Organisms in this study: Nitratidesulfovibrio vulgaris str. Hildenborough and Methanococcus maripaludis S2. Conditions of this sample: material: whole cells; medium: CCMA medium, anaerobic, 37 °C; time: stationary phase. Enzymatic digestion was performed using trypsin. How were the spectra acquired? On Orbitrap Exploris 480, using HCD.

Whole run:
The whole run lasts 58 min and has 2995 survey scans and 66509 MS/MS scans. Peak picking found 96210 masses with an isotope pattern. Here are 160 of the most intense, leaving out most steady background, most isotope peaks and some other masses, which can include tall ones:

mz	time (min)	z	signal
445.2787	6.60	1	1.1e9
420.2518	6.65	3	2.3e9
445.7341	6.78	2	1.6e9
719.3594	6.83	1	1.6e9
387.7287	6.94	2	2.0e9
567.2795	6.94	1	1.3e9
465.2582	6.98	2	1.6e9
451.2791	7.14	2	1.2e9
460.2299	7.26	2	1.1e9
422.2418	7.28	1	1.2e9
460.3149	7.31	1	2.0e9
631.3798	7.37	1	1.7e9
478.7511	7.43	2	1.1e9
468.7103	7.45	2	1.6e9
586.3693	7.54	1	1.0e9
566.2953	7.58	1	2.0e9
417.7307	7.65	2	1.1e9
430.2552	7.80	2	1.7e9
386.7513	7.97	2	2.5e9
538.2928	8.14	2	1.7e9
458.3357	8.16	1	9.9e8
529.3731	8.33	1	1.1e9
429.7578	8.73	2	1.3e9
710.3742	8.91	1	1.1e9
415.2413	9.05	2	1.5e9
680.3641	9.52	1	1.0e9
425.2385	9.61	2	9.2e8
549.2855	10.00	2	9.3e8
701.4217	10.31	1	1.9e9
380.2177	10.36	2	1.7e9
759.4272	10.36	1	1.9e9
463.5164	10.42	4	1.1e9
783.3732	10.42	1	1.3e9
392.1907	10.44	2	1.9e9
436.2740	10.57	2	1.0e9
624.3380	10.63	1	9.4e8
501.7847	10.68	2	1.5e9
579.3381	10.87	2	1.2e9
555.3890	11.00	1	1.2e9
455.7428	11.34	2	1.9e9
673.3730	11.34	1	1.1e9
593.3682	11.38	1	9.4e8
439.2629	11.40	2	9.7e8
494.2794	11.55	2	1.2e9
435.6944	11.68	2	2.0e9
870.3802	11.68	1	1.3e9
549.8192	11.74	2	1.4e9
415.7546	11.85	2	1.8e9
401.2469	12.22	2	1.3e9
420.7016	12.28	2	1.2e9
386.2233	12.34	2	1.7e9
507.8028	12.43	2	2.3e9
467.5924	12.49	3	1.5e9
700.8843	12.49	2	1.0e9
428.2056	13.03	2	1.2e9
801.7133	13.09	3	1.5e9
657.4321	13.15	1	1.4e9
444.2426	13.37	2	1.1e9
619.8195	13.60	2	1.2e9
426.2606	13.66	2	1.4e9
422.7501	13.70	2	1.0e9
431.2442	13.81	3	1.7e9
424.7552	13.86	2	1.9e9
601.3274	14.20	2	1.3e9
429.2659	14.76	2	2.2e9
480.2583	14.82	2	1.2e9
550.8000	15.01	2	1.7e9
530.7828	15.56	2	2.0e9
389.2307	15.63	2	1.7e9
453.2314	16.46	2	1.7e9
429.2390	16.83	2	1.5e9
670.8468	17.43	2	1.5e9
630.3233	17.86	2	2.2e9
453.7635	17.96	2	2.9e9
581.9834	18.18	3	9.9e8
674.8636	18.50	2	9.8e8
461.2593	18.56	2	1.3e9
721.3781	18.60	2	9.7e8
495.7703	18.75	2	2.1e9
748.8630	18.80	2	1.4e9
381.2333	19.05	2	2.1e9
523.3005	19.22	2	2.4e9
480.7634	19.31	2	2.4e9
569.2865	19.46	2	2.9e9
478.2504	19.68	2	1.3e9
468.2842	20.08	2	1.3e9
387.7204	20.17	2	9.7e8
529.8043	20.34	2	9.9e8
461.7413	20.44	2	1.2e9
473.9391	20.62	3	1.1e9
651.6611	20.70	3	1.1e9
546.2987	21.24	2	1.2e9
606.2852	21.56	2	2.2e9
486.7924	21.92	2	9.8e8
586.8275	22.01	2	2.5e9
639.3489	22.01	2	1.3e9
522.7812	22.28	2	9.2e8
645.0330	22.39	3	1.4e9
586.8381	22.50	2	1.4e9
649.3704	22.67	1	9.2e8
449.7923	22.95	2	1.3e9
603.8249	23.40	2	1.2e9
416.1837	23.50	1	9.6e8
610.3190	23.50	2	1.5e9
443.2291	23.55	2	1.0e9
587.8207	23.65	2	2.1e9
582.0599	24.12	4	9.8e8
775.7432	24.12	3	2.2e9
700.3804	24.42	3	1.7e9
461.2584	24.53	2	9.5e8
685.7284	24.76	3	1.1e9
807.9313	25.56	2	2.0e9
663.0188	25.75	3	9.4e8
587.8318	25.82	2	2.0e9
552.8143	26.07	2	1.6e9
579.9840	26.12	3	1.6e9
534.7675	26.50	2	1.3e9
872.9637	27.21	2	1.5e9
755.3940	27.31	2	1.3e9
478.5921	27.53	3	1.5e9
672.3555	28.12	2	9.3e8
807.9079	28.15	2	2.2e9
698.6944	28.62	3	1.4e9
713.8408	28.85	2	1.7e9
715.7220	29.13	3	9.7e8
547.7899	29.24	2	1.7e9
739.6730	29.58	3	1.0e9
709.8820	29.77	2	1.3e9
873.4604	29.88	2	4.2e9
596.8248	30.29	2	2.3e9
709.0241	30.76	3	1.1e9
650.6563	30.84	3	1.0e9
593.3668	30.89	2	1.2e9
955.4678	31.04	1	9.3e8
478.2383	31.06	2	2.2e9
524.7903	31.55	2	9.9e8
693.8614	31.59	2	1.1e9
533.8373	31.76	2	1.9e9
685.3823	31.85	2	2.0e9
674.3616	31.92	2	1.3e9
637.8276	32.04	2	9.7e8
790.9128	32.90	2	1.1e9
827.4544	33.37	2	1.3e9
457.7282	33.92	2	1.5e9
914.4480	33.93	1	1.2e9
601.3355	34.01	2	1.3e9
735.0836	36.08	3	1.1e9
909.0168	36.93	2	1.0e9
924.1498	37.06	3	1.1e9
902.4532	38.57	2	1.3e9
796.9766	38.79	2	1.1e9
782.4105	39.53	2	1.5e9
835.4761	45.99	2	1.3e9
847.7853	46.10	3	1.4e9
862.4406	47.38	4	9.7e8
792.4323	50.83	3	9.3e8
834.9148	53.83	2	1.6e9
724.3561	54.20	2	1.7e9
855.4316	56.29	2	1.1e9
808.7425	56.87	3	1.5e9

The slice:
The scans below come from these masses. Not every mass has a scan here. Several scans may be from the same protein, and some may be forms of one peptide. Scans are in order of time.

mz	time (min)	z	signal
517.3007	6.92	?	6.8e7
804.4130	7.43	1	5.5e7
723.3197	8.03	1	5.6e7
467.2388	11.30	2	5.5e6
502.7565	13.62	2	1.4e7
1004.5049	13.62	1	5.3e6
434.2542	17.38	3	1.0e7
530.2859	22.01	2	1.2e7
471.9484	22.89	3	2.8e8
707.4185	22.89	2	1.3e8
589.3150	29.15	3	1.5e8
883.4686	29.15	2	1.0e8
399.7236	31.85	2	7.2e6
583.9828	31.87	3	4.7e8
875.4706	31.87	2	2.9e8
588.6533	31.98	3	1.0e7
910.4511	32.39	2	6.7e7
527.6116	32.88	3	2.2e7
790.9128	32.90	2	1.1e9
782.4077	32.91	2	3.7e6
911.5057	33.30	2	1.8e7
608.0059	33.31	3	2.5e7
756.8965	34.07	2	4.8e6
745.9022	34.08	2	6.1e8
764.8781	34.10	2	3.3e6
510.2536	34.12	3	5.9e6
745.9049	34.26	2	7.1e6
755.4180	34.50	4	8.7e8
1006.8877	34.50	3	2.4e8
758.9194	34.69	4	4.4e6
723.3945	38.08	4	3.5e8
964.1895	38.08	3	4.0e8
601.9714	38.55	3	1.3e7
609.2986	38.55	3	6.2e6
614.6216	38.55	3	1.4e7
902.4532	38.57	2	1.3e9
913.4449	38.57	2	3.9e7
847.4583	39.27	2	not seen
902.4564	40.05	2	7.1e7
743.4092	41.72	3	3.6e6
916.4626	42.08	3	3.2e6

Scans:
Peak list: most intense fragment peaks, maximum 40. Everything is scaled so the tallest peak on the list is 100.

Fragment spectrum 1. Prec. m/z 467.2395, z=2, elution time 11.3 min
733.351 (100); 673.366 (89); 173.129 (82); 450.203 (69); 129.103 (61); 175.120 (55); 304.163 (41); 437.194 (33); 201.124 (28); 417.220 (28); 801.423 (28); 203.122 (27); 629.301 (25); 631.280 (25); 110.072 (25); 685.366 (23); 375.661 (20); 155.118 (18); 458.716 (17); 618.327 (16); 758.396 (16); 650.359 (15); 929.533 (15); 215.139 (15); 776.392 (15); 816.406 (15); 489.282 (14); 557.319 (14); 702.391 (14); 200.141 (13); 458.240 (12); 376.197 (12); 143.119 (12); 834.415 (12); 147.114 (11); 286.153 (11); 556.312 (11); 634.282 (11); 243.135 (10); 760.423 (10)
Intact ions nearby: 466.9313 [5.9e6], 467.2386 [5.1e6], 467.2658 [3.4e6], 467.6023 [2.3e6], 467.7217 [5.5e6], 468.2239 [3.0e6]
Peak identities:
  733.351 y7
  173.129 a2
  175.120 y1
  201.124 b2
  618.327 y6
  489.282 y5
  458.240 precursor-H2O++
  376.197 y4
Matches:
#1 TVDELSGGR | firm

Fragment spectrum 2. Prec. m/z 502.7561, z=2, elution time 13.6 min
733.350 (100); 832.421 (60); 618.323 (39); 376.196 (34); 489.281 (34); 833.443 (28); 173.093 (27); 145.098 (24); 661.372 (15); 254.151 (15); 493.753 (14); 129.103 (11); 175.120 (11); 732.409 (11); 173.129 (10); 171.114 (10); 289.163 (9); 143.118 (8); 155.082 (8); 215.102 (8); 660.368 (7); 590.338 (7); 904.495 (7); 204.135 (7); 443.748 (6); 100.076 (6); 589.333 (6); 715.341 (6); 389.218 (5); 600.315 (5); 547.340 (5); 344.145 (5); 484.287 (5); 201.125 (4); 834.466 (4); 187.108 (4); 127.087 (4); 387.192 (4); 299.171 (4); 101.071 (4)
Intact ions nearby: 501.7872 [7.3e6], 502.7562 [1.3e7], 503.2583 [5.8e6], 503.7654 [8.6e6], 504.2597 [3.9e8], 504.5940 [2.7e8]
Compared with scan 1, the neutral mass is about 71.03 Da heavier. Recurring here: that scan's y1, y4, y5, y6 and y7.
Peak identities:
  733.350 y7
  832.421 y8
  618.323 y6
  376.196 y4
  489.281 y5
  173.093 b2
  145.098 a2
  254.151 b3-H2O
  493.753 precursor-H2O++
  175.120 y1
  173.129 internal TV-CO
  289.163 y3
  155.082 b2-H2O
  215.102 internal VD
  715.341 y7-H2O
  600.315 y6-H2O
  344.145 internal VDE
  201.125 internal TV
  187.108 internal VD-CO
  387.192 b4
Matches:
#1 ATVDELSGGR | firm

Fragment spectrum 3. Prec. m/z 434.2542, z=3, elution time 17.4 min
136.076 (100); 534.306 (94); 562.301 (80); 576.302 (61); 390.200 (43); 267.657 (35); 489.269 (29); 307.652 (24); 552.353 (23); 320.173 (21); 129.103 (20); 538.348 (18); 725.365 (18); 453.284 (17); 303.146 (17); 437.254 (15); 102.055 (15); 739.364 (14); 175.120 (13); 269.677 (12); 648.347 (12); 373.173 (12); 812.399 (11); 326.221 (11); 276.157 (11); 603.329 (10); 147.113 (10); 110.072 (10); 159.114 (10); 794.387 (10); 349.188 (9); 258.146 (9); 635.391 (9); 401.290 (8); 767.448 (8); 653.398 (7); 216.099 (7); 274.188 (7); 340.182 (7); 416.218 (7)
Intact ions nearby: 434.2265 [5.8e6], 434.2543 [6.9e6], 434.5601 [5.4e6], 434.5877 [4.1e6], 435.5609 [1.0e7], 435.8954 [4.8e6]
Peak identities:
  136.076 Y immonium
  534.306 y4
  267.657 y4++
  552.353 b6
  453.284 b5
  437.254 y3
  175.120 y1
  648.347 y5
  258.146 internal GVT
  635.391 b7-H2O
  767.448 b8
  653.398 b7
  216.099 internal TN
  274.188 y2
Matches:
#1 KLGPGVTNPYVR | firm

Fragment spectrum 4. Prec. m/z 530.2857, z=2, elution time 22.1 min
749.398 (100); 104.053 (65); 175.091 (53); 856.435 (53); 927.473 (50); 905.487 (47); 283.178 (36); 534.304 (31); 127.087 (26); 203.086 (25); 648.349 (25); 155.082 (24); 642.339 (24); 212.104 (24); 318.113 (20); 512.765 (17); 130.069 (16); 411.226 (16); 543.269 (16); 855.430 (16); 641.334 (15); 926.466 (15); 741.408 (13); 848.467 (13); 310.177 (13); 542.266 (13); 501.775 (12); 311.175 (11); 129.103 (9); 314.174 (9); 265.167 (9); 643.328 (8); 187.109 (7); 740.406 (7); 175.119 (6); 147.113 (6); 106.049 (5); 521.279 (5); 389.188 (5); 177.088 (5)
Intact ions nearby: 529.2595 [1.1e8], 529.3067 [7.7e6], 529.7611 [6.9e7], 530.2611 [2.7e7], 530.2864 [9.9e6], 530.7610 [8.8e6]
Compared with scan 3, this peptide measures about 241.18 Da lighter. Recurring here: that scan's y1, y4 and y5. Moved by the same mass: that scan's b5 to 212.104 (b3 here), b6 to 311.175 (b4 here).
Peak identities:
  749.398 y6
  905.487 y8
  283.178 a4
  534.304 y4
  127.087 a2
  648.349 y5
  155.082 b2
  212.104 b3
  848.467 y7
  501.775 y9++
  311.175 b4
  175.119 y1
  521.279 precursor-H2O++
Matches:
#1 GPGVTNPYVR | firm

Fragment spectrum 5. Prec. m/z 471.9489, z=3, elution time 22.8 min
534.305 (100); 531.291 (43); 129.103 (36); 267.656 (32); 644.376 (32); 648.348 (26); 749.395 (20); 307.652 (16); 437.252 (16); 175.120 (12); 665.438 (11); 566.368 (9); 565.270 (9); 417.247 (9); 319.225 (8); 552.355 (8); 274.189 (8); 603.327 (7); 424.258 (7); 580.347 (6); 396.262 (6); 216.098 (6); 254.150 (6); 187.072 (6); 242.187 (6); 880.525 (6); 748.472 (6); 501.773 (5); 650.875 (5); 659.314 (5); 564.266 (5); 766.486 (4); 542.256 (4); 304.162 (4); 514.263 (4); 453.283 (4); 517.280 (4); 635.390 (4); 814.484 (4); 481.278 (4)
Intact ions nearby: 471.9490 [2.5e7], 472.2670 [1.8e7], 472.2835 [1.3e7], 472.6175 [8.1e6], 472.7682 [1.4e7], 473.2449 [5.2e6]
Compared with scan 3, this peptide measures about 113.08 Da heavier. The peaks in common include that scan's y1, y2, y3, y4, y4++ and y5. Shifted by that mass: that scan's b5 to 566.368 (b6 here), b6 to 665.438 (b7 here), b7 to 766.486 (b8 here), b8 to 880.525 (b9 here).
Peak identities:
  534.305 y4
  267.656 y4++
  648.348 y5
  749.395 y6
  437.252 y3
  175.120 y1
  665.438 b7
  566.368 b6
  274.189 y2
  396.262 internal KLGP
  216.098 internal TN
  254.150 internal PGV
  242.187 b2
  880.525 b9
  748.472 b8-H2O
  501.773 y9++
  650.875 y12++
  766.486 b8
  517.280 y4-NH3
Matches:
#1 IKLGPGVTNPYVR | firm
Probably co-isolated: EGIINIER (2+, m/z 472.27): b2 187.072, y2 304.162, y3 417.247, y4 531.291, y5 644.376, y7 814.484

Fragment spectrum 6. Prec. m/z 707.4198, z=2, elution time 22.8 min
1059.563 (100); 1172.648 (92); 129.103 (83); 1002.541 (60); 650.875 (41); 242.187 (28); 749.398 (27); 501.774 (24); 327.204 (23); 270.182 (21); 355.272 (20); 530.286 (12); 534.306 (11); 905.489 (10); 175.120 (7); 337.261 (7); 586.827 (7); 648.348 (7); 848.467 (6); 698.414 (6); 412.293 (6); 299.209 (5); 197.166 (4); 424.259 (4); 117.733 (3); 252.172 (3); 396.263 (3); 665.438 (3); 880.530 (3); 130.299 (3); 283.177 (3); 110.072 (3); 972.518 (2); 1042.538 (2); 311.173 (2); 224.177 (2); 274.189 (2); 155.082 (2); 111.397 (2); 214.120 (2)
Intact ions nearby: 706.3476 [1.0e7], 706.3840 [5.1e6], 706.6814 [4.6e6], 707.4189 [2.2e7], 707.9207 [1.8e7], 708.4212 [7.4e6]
The same neutral mass as scan 5, at another charge and at about the same time. Shared peaks include scan 5's b9, y1, y2, y4, y5, y6, y9++ and y12++.
Peak identities:
  1059.563 y10
  1172.648 y11
  1002.541 y9
  650.875 y12++
  242.187 b2
  749.398 y6
  501.774 y9++
  355.272 b3
  530.286 y10++
  534.306 y4
  905.489 y8
  175.120 y1
  337.261 b3-H2O
  586.827 y11++
  648.348 y5
  848.467 y7
  698.414 precursor-H2O++
  412.293 b4
  299.209 internal KLG
  396.263 internal KLGP
  665.438 b7
  880.530 b9
  1042.538 y10-NH3
  311.173 internal GPGV
  224.177 b2-H2O
  274.189 y2
  155.082 internal GP
Matches:
#1 IKLGPGVTNPYVR | firm

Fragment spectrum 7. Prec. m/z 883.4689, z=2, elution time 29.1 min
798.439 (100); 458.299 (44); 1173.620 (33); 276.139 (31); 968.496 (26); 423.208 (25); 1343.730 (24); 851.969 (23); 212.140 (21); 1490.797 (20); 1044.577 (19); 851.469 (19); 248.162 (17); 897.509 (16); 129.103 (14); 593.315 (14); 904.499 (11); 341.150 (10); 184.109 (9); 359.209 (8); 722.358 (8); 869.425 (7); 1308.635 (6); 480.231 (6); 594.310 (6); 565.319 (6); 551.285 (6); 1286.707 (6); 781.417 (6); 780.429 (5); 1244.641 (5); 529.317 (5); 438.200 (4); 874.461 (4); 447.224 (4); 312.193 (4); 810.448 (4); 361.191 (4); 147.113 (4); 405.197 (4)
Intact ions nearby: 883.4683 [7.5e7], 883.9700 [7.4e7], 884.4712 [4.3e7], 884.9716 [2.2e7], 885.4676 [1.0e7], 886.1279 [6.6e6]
Peak identities:
  798.439 y7
  458.299 y4
  1173.620 y10
  276.139 b2
  968.496 b8
  423.208 b3
  1343.730 y12
  851.969 precursor-CH4SO++ 13C
  212.140 b2-CH4SO
  1490.797 y13
  1044.577 y9
  851.469 precursor-CH4SO++
  248.162 y2
  897.509 y8
  129.103 y1-H2O
  593.315 b5
  904.499 b8-CH4SO
  341.150 internal PNE
  359.209 b3-CH4SO
  722.358 b6
  869.425 b7
  1308.635 b11
  480.231 b4
  565.319 a5
  551.285 internal PNEPI
  1286.707 y11
  781.417 y7-NH3
  780.429 y7-H2O
  1244.641 b11-CH4SO
  529.317 b5-CH4SO
  438.200 internal PNEP
  874.461 precursor-H2O++
  447.224 internal FGIE
  312.193 internal PIT
  147.113 y1
  405.197 b3-H2O
Matches:
#1 M[Oxidation]KFGIEFVPNEPITK | firm

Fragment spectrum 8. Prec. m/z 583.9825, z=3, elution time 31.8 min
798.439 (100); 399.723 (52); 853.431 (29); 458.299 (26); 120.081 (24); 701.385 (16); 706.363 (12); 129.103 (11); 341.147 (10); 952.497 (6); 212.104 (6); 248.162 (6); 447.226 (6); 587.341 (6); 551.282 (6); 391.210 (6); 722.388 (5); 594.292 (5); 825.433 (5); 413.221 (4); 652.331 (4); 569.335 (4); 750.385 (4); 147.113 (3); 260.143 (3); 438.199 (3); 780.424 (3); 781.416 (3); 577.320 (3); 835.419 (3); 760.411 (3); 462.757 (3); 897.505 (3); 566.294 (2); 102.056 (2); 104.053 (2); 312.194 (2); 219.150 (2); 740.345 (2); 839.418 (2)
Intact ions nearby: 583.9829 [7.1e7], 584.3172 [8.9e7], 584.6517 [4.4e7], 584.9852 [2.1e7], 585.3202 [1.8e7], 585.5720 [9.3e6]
Compared with scan 7, this peptide measures about 16.00 Da lighter. The peaks in common include that scan's y1, y2, y4, y7 and y8. Moved by the same mass: scan 7's b2 to 260.143, b5 to 577.320, b6 to 706.363, b7 to 853.431, b8 to 952.497.
Peak identities:
  798.439 y7
  399.723 y7++
  853.431 b7
  458.299 y4
  120.081 F immonium
  701.385 y6
  706.363 b6
  129.103 y1-H2O
  341.147 internal PNE
  952.497 b8
  212.104 internal PN
  248.162 y2
  447.226 internal FGIE
  587.341 y5
  551.282 internal PNEPI
  391.210 y7-NH3++
  825.433 a7
  652.331 internal PNEPIT
  569.335 y5-H2O
  147.113 y1
  260.143 b2
  438.199 internal PNEP
  780.424 y7-H2O
  781.416 y7-NH3
  577.320 b5
  835.419 b7-H2O
  897.505 y8
  102.056 E immonium
  104.053 M immonium
  312.194 internal PIT
Matches:
#1 MKFGIEFVPNEPITK | firm

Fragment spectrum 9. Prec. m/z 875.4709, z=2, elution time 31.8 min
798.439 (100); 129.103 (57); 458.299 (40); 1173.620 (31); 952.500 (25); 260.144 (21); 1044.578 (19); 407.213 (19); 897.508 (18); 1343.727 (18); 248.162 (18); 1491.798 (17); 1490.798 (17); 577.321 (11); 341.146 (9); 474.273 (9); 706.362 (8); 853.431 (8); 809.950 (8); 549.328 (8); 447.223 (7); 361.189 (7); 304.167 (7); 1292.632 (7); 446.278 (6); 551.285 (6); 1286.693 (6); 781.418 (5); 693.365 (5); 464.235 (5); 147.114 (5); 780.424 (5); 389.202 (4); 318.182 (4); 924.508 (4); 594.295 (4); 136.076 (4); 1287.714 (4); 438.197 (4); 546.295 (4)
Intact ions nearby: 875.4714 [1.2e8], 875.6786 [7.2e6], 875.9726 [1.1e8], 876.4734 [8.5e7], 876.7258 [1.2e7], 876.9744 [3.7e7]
Same neutral mass as scan 8, at another charge and at about the same time. Shared peaks include scan 8's b6, b7, b8, y1, y2, y4, y7 and y8.
Peak identities:
  798.439 y7
  129.103 y1-H2O
  458.299 y4
  1173.620 y10
  952.500 b8
  260.144 b2
  1044.578 y9
  407.213 b3
  897.508 y8
  1343.727 y12
  248.162 y2
  1491.798 y13 13C
  1490.798 y13
  577.321 b5
  341.146 internal PNE
  706.362 b6
  853.431 b7
  809.950 y14++
  549.328 a5
  447.223 internal FGIE
  1292.632 b11
  446.278 internal KFGI
  551.285 internal PNEPI
  781.418 y7-NH3
  464.235 b4
  147.114 y1
  780.424 y7-H2O
  389.202 b3-H2O
  318.182 internal FGI
  924.508 a8
  438.197 internal PNEP
Matches:
#1 MKFGIEFVPNEPITK | firm

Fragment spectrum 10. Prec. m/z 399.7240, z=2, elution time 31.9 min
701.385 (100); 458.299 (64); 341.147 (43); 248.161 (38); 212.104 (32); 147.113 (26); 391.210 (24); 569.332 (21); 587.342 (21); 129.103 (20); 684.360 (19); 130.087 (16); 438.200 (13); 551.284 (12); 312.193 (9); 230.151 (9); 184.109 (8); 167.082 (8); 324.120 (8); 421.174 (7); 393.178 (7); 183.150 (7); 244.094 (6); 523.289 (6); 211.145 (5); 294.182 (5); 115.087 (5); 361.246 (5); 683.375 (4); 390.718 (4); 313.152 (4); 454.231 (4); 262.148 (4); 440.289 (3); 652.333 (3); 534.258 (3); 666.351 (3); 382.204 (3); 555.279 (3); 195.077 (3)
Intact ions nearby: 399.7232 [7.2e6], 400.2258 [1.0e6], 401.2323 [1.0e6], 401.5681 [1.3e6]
Compared with scan 8, this peptide measures about 951.49 Da lighter. The two peak together, so the shorter may have broken off the longer in the ion source. Shared peaks include scan 8's y1, y2, y4, y5 and y6.
Peak identities:
  701.385 y6
  458.299 y4
  341.147 b3
  248.161 y2
  212.104 b2
  147.113 y1
  391.210 precursor-NH3++
  569.332 y5-H2O
  587.342 y5
  129.103 y1-H2O
  684.360 y6-NH3
  130.087 y1-NH3
  438.200 b4
  551.284 b5
  312.193 internal PIT
  230.151 y2-H2O
  184.109 a2
  324.120 b3-NH3
  421.174 b4-NH3
  183.150 internal PI-CO
  244.094 internal NE
  523.289 a5
  211.145 internal PI
  294.182 internal PIT-H2O
  361.246 y3
  683.375 y6-H2O
  390.718 precursor-H2O++
  313.152 a3
  454.231 internal NEPI
  440.289 y4-H2O
  652.333 b6
  534.258 b5-NH3
  195.077 b2-NH3
Matches:
#1 PNEPITK | firm

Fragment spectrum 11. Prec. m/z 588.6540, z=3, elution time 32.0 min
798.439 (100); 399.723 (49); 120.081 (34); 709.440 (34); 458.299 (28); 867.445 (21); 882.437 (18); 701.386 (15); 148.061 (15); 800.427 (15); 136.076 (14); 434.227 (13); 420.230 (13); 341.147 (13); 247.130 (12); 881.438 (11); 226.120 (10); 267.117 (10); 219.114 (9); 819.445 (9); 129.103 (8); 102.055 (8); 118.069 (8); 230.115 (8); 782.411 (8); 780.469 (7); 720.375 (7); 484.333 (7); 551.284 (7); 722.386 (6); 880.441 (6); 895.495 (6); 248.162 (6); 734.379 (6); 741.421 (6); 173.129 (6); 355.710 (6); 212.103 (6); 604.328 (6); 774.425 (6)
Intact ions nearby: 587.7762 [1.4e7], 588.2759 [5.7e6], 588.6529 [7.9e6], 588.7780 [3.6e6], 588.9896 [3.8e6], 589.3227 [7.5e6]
Peak identities:
  798.439 y7
  399.723 y7++
  120.081 F immonium
  458.299 y4
  867.445 b7
  701.386 y6
  434.227 b7++
  341.147 internal PNE
  129.103 y1-H2O
  102.055 E immonium
  720.375 b6
  551.284 internal PNEPI
  248.162 y2
  212.103 internal PN
Matches:
#1 MK[Methyl]FGIEFVPNEPITK | speculative
#2 MKFGIE[Methyl]FVPNEPITK | speculative

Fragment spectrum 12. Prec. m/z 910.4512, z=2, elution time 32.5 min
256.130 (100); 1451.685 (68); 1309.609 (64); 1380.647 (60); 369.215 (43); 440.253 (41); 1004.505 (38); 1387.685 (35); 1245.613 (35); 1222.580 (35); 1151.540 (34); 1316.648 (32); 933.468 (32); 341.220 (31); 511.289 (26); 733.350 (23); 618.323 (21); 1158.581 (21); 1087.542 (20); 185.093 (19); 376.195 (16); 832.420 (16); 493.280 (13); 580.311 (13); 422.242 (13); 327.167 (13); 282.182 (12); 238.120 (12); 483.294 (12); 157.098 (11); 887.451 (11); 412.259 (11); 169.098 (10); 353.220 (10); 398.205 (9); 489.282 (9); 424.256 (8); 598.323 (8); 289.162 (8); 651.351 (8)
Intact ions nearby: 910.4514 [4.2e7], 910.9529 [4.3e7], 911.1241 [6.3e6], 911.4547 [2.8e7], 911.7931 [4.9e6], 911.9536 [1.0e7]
Compared with scan 2, the neutral mass is about 815.39 Da heavier. Recurring here: that scan's y3, y4, y5, y6, y7 and y8.
Peak identities:
  256.130 b3
  1451.685 y15
  1309.609 y13
  1380.647 y14
  369.215 b4
  440.253 b5
  1004.505 y10
  1387.685 y15-CH4SO
  1245.613 y13-CH4SO
  1222.580 y12
  1151.540 y11
  1316.648 y14-CH4SO
  933.468 y9
  341.220 a4
  511.289 b6
  733.350 y7
  618.323 y6
  1158.581 y12-CH4SO
  1087.542 b12
  185.093 b2
  376.195 y4
  832.420 y8
  493.280 b6-H2O
  580.311 b7-H2O
  422.242 b5-H2O
  282.182 internal PAI
  238.120 b3-H2O
  483.294 a6
  157.098 a2
  412.259 a5
  169.098 internal PA
  353.220 internal PAIA
  489.282 y5
  424.256 internal PAIAA
  598.323 b7
  289.162 y3
  651.351 b8-H2O
Matches:
#1 SPAIAASAM[Oxidation]ATVDELSGGR | firm

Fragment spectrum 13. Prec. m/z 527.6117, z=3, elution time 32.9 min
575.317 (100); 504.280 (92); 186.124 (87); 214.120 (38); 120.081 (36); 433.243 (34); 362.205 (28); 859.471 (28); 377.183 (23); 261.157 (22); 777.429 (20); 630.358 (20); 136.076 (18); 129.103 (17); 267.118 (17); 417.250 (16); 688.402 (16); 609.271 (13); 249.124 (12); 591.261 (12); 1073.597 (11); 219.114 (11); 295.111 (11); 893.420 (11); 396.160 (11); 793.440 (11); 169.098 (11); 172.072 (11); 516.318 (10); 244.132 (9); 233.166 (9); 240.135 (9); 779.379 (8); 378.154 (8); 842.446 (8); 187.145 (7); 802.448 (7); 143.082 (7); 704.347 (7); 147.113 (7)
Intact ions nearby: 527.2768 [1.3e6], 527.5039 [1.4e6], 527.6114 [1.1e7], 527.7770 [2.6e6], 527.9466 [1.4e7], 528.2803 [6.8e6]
Peak identities:
  575.317 y6
  504.280 y5
  186.124 a2
  214.120 b2
  433.243 y4
  362.205 y3
  859.471 y9
  377.183 b3
  261.157 y2
  136.076 Y immonium
  129.103 y1-H2O
  267.118 internal YM-CO
  688.402 y7
  609.271 b5
  591.261 b5-H2O
  1073.597 y11
  295.111 internal YM
  893.420 b8
  396.160 internal YMT
  172.072 internal GN
  244.132 y2-NH3
  779.379 b7
  842.446 y9-NH3
  802.448 y8
  143.082 internal AA
  704.347 b6-H2O
  147.113 y1
Matches:
#1 NVYMTLGNLAAATNK | firm
Probably co-isolated: EFFNVLER (2+, m/z 527.28): y3 417.250, y4 516.318, y5 630.358, y6 777.429

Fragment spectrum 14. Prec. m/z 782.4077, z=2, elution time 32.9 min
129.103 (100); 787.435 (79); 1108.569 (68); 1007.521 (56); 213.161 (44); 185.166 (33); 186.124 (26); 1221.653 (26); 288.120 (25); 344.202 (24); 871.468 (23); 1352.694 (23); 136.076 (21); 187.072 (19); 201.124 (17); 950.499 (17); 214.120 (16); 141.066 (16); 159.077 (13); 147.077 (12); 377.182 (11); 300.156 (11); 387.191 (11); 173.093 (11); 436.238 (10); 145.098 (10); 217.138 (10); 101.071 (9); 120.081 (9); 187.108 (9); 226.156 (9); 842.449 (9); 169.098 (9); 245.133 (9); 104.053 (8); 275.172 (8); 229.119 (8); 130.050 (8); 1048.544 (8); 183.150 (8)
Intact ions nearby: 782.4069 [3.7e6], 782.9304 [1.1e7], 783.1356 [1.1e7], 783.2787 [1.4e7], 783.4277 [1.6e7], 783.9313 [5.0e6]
Peak identities: none made
Matches: no peptide assigned

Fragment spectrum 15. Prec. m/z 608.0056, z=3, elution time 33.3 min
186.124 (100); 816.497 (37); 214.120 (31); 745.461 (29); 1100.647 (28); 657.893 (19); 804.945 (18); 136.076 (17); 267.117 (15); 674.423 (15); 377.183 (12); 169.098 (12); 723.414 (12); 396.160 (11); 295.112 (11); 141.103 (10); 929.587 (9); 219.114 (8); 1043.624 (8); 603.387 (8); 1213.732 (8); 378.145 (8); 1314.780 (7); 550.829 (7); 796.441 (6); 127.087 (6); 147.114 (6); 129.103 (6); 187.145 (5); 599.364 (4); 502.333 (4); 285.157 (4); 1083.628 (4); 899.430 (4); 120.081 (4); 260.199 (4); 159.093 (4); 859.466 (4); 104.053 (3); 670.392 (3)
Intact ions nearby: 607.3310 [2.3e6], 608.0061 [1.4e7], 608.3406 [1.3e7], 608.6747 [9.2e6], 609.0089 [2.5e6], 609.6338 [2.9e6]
Against scan 13, the neutral mass is about 241.18 Da heavier. The peaks in common include scan 13's b2, b3 and y1. Shifted by that mass: scan 13's y2 to 502.333 (y4 here), y3 to 603.387 (y5 here), y4 to 674.423 (y6 here), y5 to 745.461 (y7 here), y6 to 816.497 (y8 here).
Peak identities:
  186.124 a2
  816.497 y8
  214.120 b2
  745.461 y7
  1100.647 y11
  657.893 y13++
  804.945 y15++
  136.076 Y immonium
  267.117 internal YM-CO
  674.423 y6
  377.183 b3
  723.414 y14++
  396.160 internal YMT
  295.112 internal YM
  929.587 y9
  1043.624 y10
  603.387 y5
  1213.732 y12
  1314.780 y13
  550.829 y11++
  147.114 y1
  129.103 y1-H2O
  502.333 y4
  285.157 internal LGN
  1083.628 y11-NH3
  260.199 y2
  104.053 M immonium
Matches:
#1 NVYMTLGNLAAATNKIK | firm

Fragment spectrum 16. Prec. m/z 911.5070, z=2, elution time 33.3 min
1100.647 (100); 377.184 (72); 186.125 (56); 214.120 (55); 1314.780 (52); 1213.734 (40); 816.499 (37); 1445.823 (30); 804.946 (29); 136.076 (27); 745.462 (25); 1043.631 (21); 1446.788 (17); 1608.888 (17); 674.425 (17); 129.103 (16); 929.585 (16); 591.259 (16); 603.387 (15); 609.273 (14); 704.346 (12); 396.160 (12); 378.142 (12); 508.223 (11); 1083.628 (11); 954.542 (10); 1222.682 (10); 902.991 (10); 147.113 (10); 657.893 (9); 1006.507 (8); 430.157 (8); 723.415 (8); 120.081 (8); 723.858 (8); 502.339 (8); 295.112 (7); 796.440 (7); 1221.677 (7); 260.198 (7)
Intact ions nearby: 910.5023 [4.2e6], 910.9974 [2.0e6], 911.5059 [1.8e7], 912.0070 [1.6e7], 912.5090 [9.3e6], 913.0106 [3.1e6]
The same neutral mass as scan 15, at another charge and at about the same time. Shared peaks include that scan's y9, y10, y11, y12, y13, y13++, y14++ and y15++.
Peak identities:
  1100.647 y11
  377.184 b3
  186.125 a2
  214.120 b2
  1314.780 y13
  1213.734 y12
  816.499 y8
  1445.823 y14
  804.946 y15++
  136.076 Y immonium
  745.462 y7
  1043.631 y10
  1608.888 y15
  674.425 y6
  129.103 y1-H2O
  929.585 y9
  591.259 b5-H2O
  603.387 y5
  609.273 b5
  704.346 b6-H2O
  396.160 internal YMT
  508.223 b4
  1083.628 y11-NH3
  902.991 precursor-NH3++
  147.113 y1
  657.893 y13++
  1006.507 b9
  723.415 y14++
  502.339 y4
  295.112 internal YM
  796.440 y15-NH3++
  260.198 y2
Matches:
#1 NVYMTLGNLAAATNKIK | firm

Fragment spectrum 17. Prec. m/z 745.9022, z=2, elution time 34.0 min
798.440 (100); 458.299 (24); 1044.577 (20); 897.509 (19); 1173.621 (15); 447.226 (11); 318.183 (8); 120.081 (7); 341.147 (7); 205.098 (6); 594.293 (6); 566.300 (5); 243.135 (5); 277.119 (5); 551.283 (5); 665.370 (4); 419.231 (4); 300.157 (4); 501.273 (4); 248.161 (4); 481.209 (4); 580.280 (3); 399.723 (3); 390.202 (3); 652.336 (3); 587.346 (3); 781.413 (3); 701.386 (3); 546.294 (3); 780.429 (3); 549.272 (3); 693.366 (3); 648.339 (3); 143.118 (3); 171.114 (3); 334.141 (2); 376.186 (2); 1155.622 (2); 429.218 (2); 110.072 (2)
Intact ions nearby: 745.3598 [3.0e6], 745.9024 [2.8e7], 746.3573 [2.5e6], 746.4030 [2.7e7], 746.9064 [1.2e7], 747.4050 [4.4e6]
Against scan 8, this peptide measures about 259.14 Da lighter. Recurring here: that scan's y2, y4, y5, y6, y7, y7++ and y8. Moved by the same mass: that scan's b5 to 318.183 (b3 here), b6 to 447.226 (b4 here), b7 to 594.293 (b5 here), b8 to 693.366 (b6 here).
Peak identities:
  798.440 y7
  458.299 y4
  1044.577 y9
  897.509 y8
  1173.621 y10
  447.226 b4
  318.183 b3
  120.081 F immonium
  341.147 internal PNE
  205.098 b2
  594.293 b5
  566.300 a5
  243.135 internal IE
  277.119 internal EF
  551.283 internal PNEPI
  665.370 a6
  419.231 a4
  300.157 internal GIE
  248.161 y2
  399.723 y7++
  390.202 internal IEF
  652.336 internal PNEPIT
  587.346 y5
  781.413 y7-NH3
  701.386 y6
  780.429 y7-H2O
  693.366 b6
  143.118 internal GI-CO
  171.114 internal GI
  376.186 internal EFV
  429.218 b4-H2O
Matches:
#1 FGIEFVPNEPITK | firm

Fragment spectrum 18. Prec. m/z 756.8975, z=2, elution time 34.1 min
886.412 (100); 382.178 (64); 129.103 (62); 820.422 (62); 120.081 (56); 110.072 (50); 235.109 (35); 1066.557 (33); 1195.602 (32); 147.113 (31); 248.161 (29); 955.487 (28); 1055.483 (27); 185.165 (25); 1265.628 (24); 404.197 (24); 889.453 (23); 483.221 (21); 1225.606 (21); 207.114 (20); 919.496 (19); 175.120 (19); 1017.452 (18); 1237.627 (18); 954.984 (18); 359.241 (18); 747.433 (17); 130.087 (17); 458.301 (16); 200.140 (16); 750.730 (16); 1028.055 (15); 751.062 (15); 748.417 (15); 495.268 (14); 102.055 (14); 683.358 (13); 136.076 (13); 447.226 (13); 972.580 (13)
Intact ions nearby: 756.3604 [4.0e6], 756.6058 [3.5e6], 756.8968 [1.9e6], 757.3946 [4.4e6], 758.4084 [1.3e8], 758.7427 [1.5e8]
Against scan 17, the neutral mass is about 21.99 Da heavier. Recurring here: scan 17's b4, y2 and y4. Shifted by that mass: that scan's y7 to 820.422, y8 to 919.496, y9 to 1066.557, y10 to 1195.602.
Peak identities:
  129.103 y1-H2O
  820.422 y7
  120.081 F immonium
  1066.557 y9
  1195.602 y10
  147.113 y1
  248.161 y2
  1055.483 b9
  1265.628 b11
  919.496 y8
  1237.627 a11
  130.087 y1-NH3
  458.301 y4
  102.055 E immonium
  683.358 y12++
  447.226 b4
Matches:
#1 FGIEFVPNEPITK and a sodium ion in place of a proton (+21.982 Da), position not fixed by the fragments | good

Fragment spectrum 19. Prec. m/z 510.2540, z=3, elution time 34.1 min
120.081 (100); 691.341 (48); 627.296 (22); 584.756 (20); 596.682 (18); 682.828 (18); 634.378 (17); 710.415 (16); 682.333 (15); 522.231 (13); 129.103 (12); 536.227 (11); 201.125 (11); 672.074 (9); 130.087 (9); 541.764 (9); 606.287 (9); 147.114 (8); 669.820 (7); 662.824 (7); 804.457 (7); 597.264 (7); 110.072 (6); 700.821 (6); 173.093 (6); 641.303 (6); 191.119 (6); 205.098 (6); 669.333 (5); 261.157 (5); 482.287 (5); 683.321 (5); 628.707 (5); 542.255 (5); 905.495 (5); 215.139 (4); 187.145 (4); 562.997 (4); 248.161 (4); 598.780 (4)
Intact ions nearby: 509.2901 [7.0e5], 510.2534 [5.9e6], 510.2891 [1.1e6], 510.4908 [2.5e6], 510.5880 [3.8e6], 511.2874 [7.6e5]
Compared with scan 18, this peptide measures about 15.96 Da heavier. The peaks in common include that scan's y1 and y2. Shifted by that mass, divided by the ion's charge: scan 18's y12++ to 691.341.
Peak identities:
  120.081 F immonium
  691.341 y12++
  682.828 y12-NH3++
  682.333 y12-H2O++
  129.103 y1-H2O
  130.087 y1-NH3
  541.764 y9++
  606.287 y10++
  147.114 y1
  662.824 y11++
  205.098 b2
  215.139 internal IT
  187.145 internal IT-CO
  248.161 y2
Matches:
#1 FGIEFVPNEPITK, carrying a calcium ion in place of two protons (+37.947 Da) at an undetermined site | good

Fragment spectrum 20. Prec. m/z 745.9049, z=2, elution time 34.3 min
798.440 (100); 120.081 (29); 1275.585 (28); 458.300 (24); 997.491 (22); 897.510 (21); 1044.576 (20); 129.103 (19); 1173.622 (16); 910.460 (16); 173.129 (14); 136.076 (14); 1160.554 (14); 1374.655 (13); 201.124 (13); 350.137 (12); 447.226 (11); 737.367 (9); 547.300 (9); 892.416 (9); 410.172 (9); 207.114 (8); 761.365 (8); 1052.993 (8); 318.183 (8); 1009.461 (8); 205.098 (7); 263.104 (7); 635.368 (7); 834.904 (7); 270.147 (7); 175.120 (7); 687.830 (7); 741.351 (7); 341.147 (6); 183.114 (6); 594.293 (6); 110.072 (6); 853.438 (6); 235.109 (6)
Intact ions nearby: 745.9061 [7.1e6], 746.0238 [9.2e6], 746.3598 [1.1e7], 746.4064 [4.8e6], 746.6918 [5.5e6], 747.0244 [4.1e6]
Same precursor as scan 17 and at about the same time. Recurring here: scan 17's b3, b4, b5, y4, y7, y8, y9 and y10.
Peak identities:
  798.440 y7
  120.081 F immonium
  458.300 y4
  897.510 y8
  1044.576 y9
  129.103 y1-H2O
  1173.622 y10
  447.226 b4
  318.183 b3
  205.098 b2
  341.147 internal PNE
  594.293 b5
Matches:
#1 FGIEFVPNEPITK | firm

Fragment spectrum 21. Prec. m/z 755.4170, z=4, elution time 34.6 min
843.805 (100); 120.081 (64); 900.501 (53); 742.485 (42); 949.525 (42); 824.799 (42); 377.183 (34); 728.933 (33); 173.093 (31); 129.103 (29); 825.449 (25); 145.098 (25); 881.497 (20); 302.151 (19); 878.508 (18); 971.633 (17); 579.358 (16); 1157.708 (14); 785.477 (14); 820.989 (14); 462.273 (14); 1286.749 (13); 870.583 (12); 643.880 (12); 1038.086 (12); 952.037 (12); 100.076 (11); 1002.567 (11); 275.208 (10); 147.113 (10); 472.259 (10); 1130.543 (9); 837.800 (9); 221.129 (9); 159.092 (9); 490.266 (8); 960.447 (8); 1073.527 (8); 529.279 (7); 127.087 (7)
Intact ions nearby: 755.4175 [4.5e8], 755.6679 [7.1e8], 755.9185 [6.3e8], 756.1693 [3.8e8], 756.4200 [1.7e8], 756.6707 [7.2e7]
Peak identities:
  843.805 y24+++
  120.081 F immonium
  900.501 y26+++
  742.485 y7
  949.525 y27+++
  824.799 y23+++
  377.183 b4
  728.933 y13++
  173.093 b2
  129.103 y1-H2O
  145.098 a2
  881.497 y25+++
  302.151 b3-H2O
  878.508 y16++
  971.633 y9
  579.358 y10++
  1157.708 y10
  785.477 y14++
  820.989 y15++
  462.273 a5
  1286.749 y11
  870.583 y8
  643.880 y11++
  1038.086 y19++
  952.037 y17++
  1002.567 y18++
  275.208 y2
  147.113 y1
  472.259 b5-H2O
  159.092 W immonium
  490.266 b5
  529.279 b6-H2O
Matches:
#1 ATFGIGPGDKATFDALGIEWTKPVGTIKK | firm

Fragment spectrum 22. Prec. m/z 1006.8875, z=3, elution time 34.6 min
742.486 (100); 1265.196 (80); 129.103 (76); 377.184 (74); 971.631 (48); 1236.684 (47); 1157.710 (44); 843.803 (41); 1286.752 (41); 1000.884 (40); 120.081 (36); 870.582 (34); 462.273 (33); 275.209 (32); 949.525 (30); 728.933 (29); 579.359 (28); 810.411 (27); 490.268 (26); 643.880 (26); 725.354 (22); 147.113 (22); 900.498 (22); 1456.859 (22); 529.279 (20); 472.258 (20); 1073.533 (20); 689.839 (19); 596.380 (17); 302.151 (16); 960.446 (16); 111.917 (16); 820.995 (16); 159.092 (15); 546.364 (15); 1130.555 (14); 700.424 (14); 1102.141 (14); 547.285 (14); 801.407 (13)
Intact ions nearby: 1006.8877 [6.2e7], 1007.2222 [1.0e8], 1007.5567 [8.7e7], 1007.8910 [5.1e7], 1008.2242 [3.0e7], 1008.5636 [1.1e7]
Same neutral mass as scan 21, in a different charge state and at about the same time. The peaks in common include scan 21's y10, y10++, y11, y11++, y13++, y15++, y26+++ and y27+++.
Peak identities:
  742.486 y7
  1265.196 y24++
  129.103 y1-H2O
  377.184 b4
  971.631 y9
  1236.684 y23++
  1157.710 y10
  1286.752 y11
  1000.884 precursor-H2O+++
  120.081 F immonium
  870.582 y8
  462.273 a5
  275.209 y2
  949.525 y27+++
  728.933 y13++
  579.359 y10++
  810.411 b17++
  490.268 b5
  643.880 y11++
  725.354 b15++
  147.113 y1
  900.498 y26+++
  1456.859 y13
  529.279 b6-H2O
  472.258 b5-H2O
  689.839 b14++
  596.380 internal PVGTIK
  302.151 b3-H2O
  820.995 y15++
  159.092 W immonium
  546.364 y5
  700.424 y12++
  1102.141 y20++
  547.285 b6
  801.407 b17-H2O++
Matches:
#1 ATFGIGPGDKATFDALGIEWTKPVGTIKK | firm

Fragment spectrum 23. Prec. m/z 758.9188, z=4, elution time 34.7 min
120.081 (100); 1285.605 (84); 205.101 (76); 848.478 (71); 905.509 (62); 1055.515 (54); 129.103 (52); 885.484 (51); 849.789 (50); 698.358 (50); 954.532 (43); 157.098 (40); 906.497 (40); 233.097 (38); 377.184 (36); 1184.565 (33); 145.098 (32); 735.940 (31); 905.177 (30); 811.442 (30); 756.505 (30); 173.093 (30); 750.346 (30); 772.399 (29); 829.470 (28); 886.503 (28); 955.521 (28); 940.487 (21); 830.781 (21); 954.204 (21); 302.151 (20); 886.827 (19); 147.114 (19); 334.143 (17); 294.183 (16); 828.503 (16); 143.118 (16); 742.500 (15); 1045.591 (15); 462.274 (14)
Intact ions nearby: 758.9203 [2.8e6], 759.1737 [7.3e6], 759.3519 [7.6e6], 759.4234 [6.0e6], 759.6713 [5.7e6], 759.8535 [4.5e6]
Peak identities:
  120.081 F immonium
  848.478 y24+++
  905.509 y26+++ 13C
  129.103 y1-H2O
  954.532 y27+++ 13C
  377.184 b4
  145.098 a2
  735.940 y13++
  905.177 y26+++
  756.505 y7
  173.093 b2
  829.470 y23+++
  954.204 y27+++
  302.151 b3-H2O
  147.114 y1
  334.143 internal FDA
Matches:
#1 ATFGIGPGDKATFDALGIEWTKPVGTIK[Methyl]K | speculative
#2 ATFGIGPGDKATFDALGIEWTK[Methyl]PVGTIKK | speculative

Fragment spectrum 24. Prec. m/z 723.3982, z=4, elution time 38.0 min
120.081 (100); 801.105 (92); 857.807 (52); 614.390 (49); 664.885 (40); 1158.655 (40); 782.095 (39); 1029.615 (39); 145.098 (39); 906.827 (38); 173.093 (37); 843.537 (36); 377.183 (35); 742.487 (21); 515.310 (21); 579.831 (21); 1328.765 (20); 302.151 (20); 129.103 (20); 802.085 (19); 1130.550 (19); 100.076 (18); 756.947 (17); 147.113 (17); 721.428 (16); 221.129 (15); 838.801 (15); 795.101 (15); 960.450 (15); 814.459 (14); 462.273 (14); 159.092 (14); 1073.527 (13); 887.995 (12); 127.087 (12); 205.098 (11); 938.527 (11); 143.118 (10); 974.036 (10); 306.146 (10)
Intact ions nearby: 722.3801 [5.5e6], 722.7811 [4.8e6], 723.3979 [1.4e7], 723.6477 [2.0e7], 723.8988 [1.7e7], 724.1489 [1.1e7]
Relative to scan 21, the neutral mass is about 128.08 Da lighter. The peaks in common include that scan's b2, b4 and y1. Moved by the same mass, divided by the ion's charge: scan 21's y10 to 1029.615 (y9 here), y10++ to 515.310 (y9++ here), y11 to 1158.655 (y10 here), y11++ to 579.831 (y10++ here), y13++ to 664.885 (y12++ here).
Peak identities:
  120.081 F immonium
  801.105 y23+++
  857.807 y25+++
  614.390 y6
  664.885 y12++
  1158.655 y10
  782.095 y22+++
  1029.615 y9
  145.098 a2
  906.827 y26+++
  173.093 b2
  843.537 y8
  377.183 b4
  742.487 y7
  515.310 y9++
  579.831 y10++
  1328.765 y12
  302.151 b3-H2O
  129.103 y1-H2O
  756.947 y14++
  147.113 y1
  721.428 y13++
  838.801 y24+++
  814.459 y15++
  159.092 W immonium
  887.995 y16++
  205.098 internal FG
  938.527 y17++
  974.036 y18++
  306.146 internal TFG
Matches:
#1 ATFGIGPGDKATFDALGIEWTKPVGTIK | firm

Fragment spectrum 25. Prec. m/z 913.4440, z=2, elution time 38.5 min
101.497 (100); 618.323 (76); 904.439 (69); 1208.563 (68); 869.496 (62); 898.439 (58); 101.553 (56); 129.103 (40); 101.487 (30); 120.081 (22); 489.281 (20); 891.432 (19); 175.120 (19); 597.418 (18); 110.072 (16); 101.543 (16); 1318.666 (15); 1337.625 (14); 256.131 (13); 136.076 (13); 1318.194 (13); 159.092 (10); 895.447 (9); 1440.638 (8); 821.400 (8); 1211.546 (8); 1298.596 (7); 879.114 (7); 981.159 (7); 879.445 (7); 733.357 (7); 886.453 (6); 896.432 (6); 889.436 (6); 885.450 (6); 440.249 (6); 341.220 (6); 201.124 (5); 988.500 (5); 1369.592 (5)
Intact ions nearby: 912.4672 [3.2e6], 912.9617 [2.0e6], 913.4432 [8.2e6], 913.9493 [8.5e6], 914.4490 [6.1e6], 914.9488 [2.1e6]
Peak identities: none made
Matches: no peptide assigned

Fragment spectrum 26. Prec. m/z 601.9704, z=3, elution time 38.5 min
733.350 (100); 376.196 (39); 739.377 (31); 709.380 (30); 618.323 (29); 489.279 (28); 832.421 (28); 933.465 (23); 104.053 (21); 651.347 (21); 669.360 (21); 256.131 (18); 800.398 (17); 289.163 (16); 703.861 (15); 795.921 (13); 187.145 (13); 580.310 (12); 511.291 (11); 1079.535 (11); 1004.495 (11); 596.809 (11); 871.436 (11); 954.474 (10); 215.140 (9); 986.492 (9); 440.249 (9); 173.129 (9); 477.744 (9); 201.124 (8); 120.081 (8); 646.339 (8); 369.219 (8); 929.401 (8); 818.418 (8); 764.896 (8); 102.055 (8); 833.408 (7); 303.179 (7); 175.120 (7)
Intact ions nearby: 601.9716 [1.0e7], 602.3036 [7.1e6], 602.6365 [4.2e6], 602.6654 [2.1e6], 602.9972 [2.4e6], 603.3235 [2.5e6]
Compared with scan 12, the neutral mass is about 16.00 Da lighter. The peaks in common include that scan's y3, y4, y5, y6, y7, y8, y9 and y10.
Peak identities:
  733.350 y7
  376.196 y4
  618.323 y6
  489.279 y5
  832.421 y8
  933.465 y9
  104.053 M immonium
  651.347 b8-H2O
  669.360 b8
  256.131 b3
  800.398 b9
  289.163 y3
  580.310 b7-H2O
  511.291 b6
  1004.495 y10
  871.436 b10
  954.474 b11-H2O
  986.492 y10-H2O
  440.249 b5
  173.129 internal TV-CO
  201.124 internal TV
  369.219 b4
  102.055 E immonium
  175.120 y1
Matches:
#1 SPAIAASAMATVDELSGGR | firm

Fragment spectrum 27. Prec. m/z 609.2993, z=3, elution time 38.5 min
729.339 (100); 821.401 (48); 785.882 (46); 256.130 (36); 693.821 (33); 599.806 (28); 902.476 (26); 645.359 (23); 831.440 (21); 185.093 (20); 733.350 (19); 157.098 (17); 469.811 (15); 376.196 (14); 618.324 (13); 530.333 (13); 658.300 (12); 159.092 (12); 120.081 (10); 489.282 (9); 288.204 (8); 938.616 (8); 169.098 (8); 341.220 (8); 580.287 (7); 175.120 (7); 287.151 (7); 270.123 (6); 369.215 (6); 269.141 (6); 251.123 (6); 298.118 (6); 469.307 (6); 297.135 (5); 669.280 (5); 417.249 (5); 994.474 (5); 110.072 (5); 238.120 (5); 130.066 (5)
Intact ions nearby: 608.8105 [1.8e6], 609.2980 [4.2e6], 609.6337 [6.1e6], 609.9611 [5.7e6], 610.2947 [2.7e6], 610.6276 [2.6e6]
Peak identities: none made
Matches: unassigned

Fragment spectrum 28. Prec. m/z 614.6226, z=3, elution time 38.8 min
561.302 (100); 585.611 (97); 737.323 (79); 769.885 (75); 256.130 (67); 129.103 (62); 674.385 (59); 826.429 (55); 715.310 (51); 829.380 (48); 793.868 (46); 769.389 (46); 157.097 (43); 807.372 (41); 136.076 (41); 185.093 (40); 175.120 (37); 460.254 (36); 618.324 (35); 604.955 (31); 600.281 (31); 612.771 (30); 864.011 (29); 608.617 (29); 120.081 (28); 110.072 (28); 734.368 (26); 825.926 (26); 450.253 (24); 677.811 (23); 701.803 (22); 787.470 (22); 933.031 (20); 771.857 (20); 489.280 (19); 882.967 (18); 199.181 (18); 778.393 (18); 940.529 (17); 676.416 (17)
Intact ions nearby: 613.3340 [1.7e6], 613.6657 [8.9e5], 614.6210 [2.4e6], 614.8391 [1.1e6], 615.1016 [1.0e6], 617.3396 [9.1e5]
Peak identities:
  585.611 y18+++
  737.323 y15++
  256.130 b3
  829.380 y17++
  793.868 y16++
  157.097 a2
  185.093 b2
  175.120 y1
  618.324 y6
  608.617 precursor-H2O+++
  701.803 y14++
  489.280 y5
Matches:
#1 SPAIAASAMATVDELSGGR, carrying a calcium ion in place of two protons (+37.947 Da) at an undetermined site | tentative

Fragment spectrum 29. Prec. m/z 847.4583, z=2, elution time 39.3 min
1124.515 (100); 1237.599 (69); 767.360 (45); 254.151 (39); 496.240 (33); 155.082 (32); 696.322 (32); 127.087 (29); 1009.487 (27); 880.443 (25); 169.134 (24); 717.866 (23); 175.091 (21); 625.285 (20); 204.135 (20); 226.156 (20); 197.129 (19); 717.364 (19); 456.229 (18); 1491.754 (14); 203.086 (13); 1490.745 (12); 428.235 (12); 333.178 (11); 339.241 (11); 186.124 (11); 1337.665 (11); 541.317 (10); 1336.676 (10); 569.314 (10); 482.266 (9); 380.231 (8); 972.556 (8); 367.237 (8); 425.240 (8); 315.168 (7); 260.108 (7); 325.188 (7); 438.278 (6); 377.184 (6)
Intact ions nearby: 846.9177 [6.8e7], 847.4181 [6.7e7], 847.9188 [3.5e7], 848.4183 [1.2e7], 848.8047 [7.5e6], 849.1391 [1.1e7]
Peak identities:
  186.124 a2
  972.556 y10
  377.184 b3
Matches:
#1 NVYMTLGNLAAATNKI | tentative

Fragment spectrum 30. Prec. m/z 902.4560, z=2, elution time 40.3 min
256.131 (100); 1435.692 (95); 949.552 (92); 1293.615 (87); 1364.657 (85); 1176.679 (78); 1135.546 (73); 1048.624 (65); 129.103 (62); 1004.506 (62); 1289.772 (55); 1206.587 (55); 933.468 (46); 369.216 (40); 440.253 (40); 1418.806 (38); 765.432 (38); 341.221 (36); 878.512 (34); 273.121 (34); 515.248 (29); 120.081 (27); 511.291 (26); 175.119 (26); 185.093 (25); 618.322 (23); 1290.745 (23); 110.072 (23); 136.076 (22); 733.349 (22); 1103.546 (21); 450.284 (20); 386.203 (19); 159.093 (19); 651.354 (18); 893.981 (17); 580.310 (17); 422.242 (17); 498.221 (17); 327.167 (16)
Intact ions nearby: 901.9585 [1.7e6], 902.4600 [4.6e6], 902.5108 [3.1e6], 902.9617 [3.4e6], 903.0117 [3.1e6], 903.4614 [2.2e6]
The same neutral mass as scan 26, at another charge, but 2 min later. The peaks in common include that scan's b4, b5, b6, y1, y6, y7, y9 and y10.
Peak identities:
  256.131 b3
  1435.692 y15
  1293.615 y13
  1364.657 y14
  1135.546 y11
  1004.506 y10
  1206.587 y12
  933.468 y9
  369.216 b4
  440.253 b5
  341.221 a4
  511.291 b6
  175.119 y1
  185.093 b2
  618.322 y6
  733.349 y7
  651.354 b8-H2O
  580.310 b7-H2O
  422.242 b5-H2O
Matches:
#1 SPAIAASAMATVDELSGGR | firm
Probably co-isolated: SANLELQVALSLDKFR (2+, m/z 902.51): b3 273.121, b4 386.203, y3 450.284, b5 515.248, y6 765.432, y7 878.512, y8 949.552, y9 1048.624, y10 1176.679, y11 1289.772, y12 1418.806

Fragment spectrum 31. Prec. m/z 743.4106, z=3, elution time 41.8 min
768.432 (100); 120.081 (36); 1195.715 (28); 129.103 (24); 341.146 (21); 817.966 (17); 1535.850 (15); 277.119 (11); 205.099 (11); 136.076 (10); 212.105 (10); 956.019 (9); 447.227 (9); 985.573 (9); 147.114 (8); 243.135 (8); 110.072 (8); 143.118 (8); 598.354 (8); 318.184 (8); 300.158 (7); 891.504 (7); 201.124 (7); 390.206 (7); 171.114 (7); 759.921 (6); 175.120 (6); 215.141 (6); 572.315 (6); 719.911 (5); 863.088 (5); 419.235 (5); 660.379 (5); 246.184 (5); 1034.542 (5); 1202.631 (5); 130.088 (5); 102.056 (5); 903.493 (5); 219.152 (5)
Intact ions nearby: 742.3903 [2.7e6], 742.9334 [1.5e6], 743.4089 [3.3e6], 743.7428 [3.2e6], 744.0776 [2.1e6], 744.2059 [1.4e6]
Relative to scan 20, this peptide measures about 737.41 Da heavier. The peaks in common include scan 20's b2, b3 and b4. Moved by the same mass: scan 20's y4 to 1195.715 (y10 here), y7 to 1535.850 (y13 here).
Peak identities:
  768.432 y13++
  120.081 F immonium
  1195.715 y10
  129.103 y1-H2O
  341.146 internal PNE
  817.966 y14++
  1535.850 y13
  277.119 internal EF
  205.099 b2
  136.076 Y immonium
  212.105 internal PN
  956.019 y16++
  447.227 b4
  985.573 y8
  147.114 y1
  243.135 internal IE
  143.118 internal GI-CO
  598.354 y10++
  318.184 b3
  300.158 internal GIE
  891.504 y15++
  390.206 internal IEF
  171.114 internal GI
  759.921 y13-NH3++
  215.141 internal IT
  572.315 y4
  719.911 y12++
  419.235 a4
  246.184 y2
  130.088 y1-NH3
  102.056 E immonium
Matches:
#1 FGIEFVPNEPITKLAYYVK | firm

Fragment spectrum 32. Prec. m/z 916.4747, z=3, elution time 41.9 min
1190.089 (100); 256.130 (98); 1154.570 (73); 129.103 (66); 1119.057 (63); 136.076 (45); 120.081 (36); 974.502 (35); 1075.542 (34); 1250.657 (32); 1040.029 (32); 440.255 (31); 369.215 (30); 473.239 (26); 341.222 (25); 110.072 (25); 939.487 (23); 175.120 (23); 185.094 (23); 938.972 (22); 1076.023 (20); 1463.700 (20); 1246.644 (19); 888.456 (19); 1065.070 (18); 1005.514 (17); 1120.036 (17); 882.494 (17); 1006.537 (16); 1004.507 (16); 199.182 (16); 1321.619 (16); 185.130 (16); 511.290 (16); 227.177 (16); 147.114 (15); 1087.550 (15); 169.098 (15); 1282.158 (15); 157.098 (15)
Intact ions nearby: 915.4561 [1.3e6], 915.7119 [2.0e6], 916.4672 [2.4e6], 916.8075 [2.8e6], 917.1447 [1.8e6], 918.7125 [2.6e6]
Against scan 30, this peptide measures about 943.50 Da heavier. The peaks in common include that scan's b2, b3, b4, b5 and b6.
Peak identities:
  1190.089 y25++
  256.130 b3
  1154.570 y24++
  129.103 y1-H2O
  1119.057 y23++
  120.081 F immonium
  974.502 y20++
  1075.542 y22++
  1040.029 y21++
  440.255 b5
  369.215 b4
  473.239 y5
  341.222 a4
  185.094 b2
  938.972 y19++
  1246.644 y26++
  888.456 y18++
  185.130 internal AI
  511.290 b6
  147.114 y1
  169.098 internal PA
  1282.158 y27++
  157.098 a2
Matches:
#1 SPAIAASAMATVDELSGGRATFGIGPGDK | good

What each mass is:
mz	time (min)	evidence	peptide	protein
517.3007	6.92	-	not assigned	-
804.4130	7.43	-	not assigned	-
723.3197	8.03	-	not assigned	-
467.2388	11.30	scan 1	TVDELSGGR	mer
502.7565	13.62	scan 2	ATVDELSGGR	mer
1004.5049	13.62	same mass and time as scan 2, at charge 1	ATVDELSGGR	mer
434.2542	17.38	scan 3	KLGPGVTNPYVR	mer
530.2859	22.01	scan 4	GPGVTNPYVR	mer
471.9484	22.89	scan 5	IKLGPGVTNPYVR	mer
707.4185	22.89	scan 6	IKLGPGVTNPYVR	mer
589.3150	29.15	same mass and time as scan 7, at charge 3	M[Oxidation]KFGIEFVPNEPITK	mer
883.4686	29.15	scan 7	M[Oxidation]KFGIEFVPNEPITK	mer
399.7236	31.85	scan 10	PNEPITK	mer
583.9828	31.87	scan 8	MKFGIEFVPNEPITK	mer
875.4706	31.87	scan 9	MKFGIEFVPNEPITK	mer
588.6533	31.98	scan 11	MK[Methyl]FGIEFVPNEPITK (only a guess)	mer, if the peptide is right
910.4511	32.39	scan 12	SPAIAASAM[Oxidation]ATVDELSGGR	mer
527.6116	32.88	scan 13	NVYMTLGNLAAATNK	mer
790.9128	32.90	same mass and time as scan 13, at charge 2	NVYMTLGNLAAATNK	mer
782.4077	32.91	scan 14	not assigned	-
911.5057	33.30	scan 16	NVYMTLGNLAAATNKIK	mer
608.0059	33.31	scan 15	NVYMTLGNLAAATNKIK	mer
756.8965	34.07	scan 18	FGIEFVPNEPITK with a sodium ion in place of a proton (+21.982 Da); the site is not settled	mer
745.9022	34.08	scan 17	FGIEFVPNEPITK	mer
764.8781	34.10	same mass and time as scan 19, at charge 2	FGIEFVPNEPITK with a calcium ion in place of two protons (+37.947 Da); the site is not settled	mer
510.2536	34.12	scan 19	FGIEFVPNEPITK, carrying a calcium ion in place of two protons (+37.947 Da) at an undetermined site	mer
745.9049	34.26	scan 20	FGIEFVPNEPITK	mer
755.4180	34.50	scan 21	ATFGIGPGDKATFDALGIEWTKPVGTIKK	mer
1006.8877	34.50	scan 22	ATFGIGPGDKATFDALGIEWTKPVGTIKK	mer
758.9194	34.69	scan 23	ATFGIGPGDKATFDALGIEWTKPVGTIK[Methyl]K (only a guess)	mer, if the peptide is right
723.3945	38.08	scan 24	ATFGIGPGDKATFDALGIEWTKPVGTIK	mer
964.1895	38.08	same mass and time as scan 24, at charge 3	ATFGIGPGDKATFDALGIEWTKPVGTIK	mer
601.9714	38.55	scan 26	SPAIAASAMATVDELSGGR	mer
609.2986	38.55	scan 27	not assigned	-
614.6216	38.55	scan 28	SPAIAASAMATVDELSGGR and a calcium ion in place of two protons (+37.947 Da), position not fixed by the fragments (only a guess)	mer, if the peptide is right
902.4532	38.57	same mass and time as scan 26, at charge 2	SPAIAASAMATVDELSGGR	mer
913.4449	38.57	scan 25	not assigned	-
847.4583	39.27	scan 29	NVYMTLGNLAAATNKI (uncertain)	mer, if the peptide is right
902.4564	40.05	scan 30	SPAIAASAMATVDELSGGR	mer
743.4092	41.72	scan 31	FGIEFVPNEPITKLAYYVK	mer
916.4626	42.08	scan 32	SPAIAASAMATVDELSGGRATFGIGPGDK	mer

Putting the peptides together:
- Scans 1, 2, 3, 4, 5, 6, 7, 8, 9, 10, 12, 13, 15, 16, 17, 18, 19, 20, 21, 22, 24, 26, 30, 31 and 32: 15 peptides of 5,10-methylenetetrahydromethanopterin reductase (mer, Q6M159, Methanococcus maripaludis). These scans cover residues 1-21 and 41-116 of its 320 residues. Scans 11, 23, 28 and 29 may belong here too.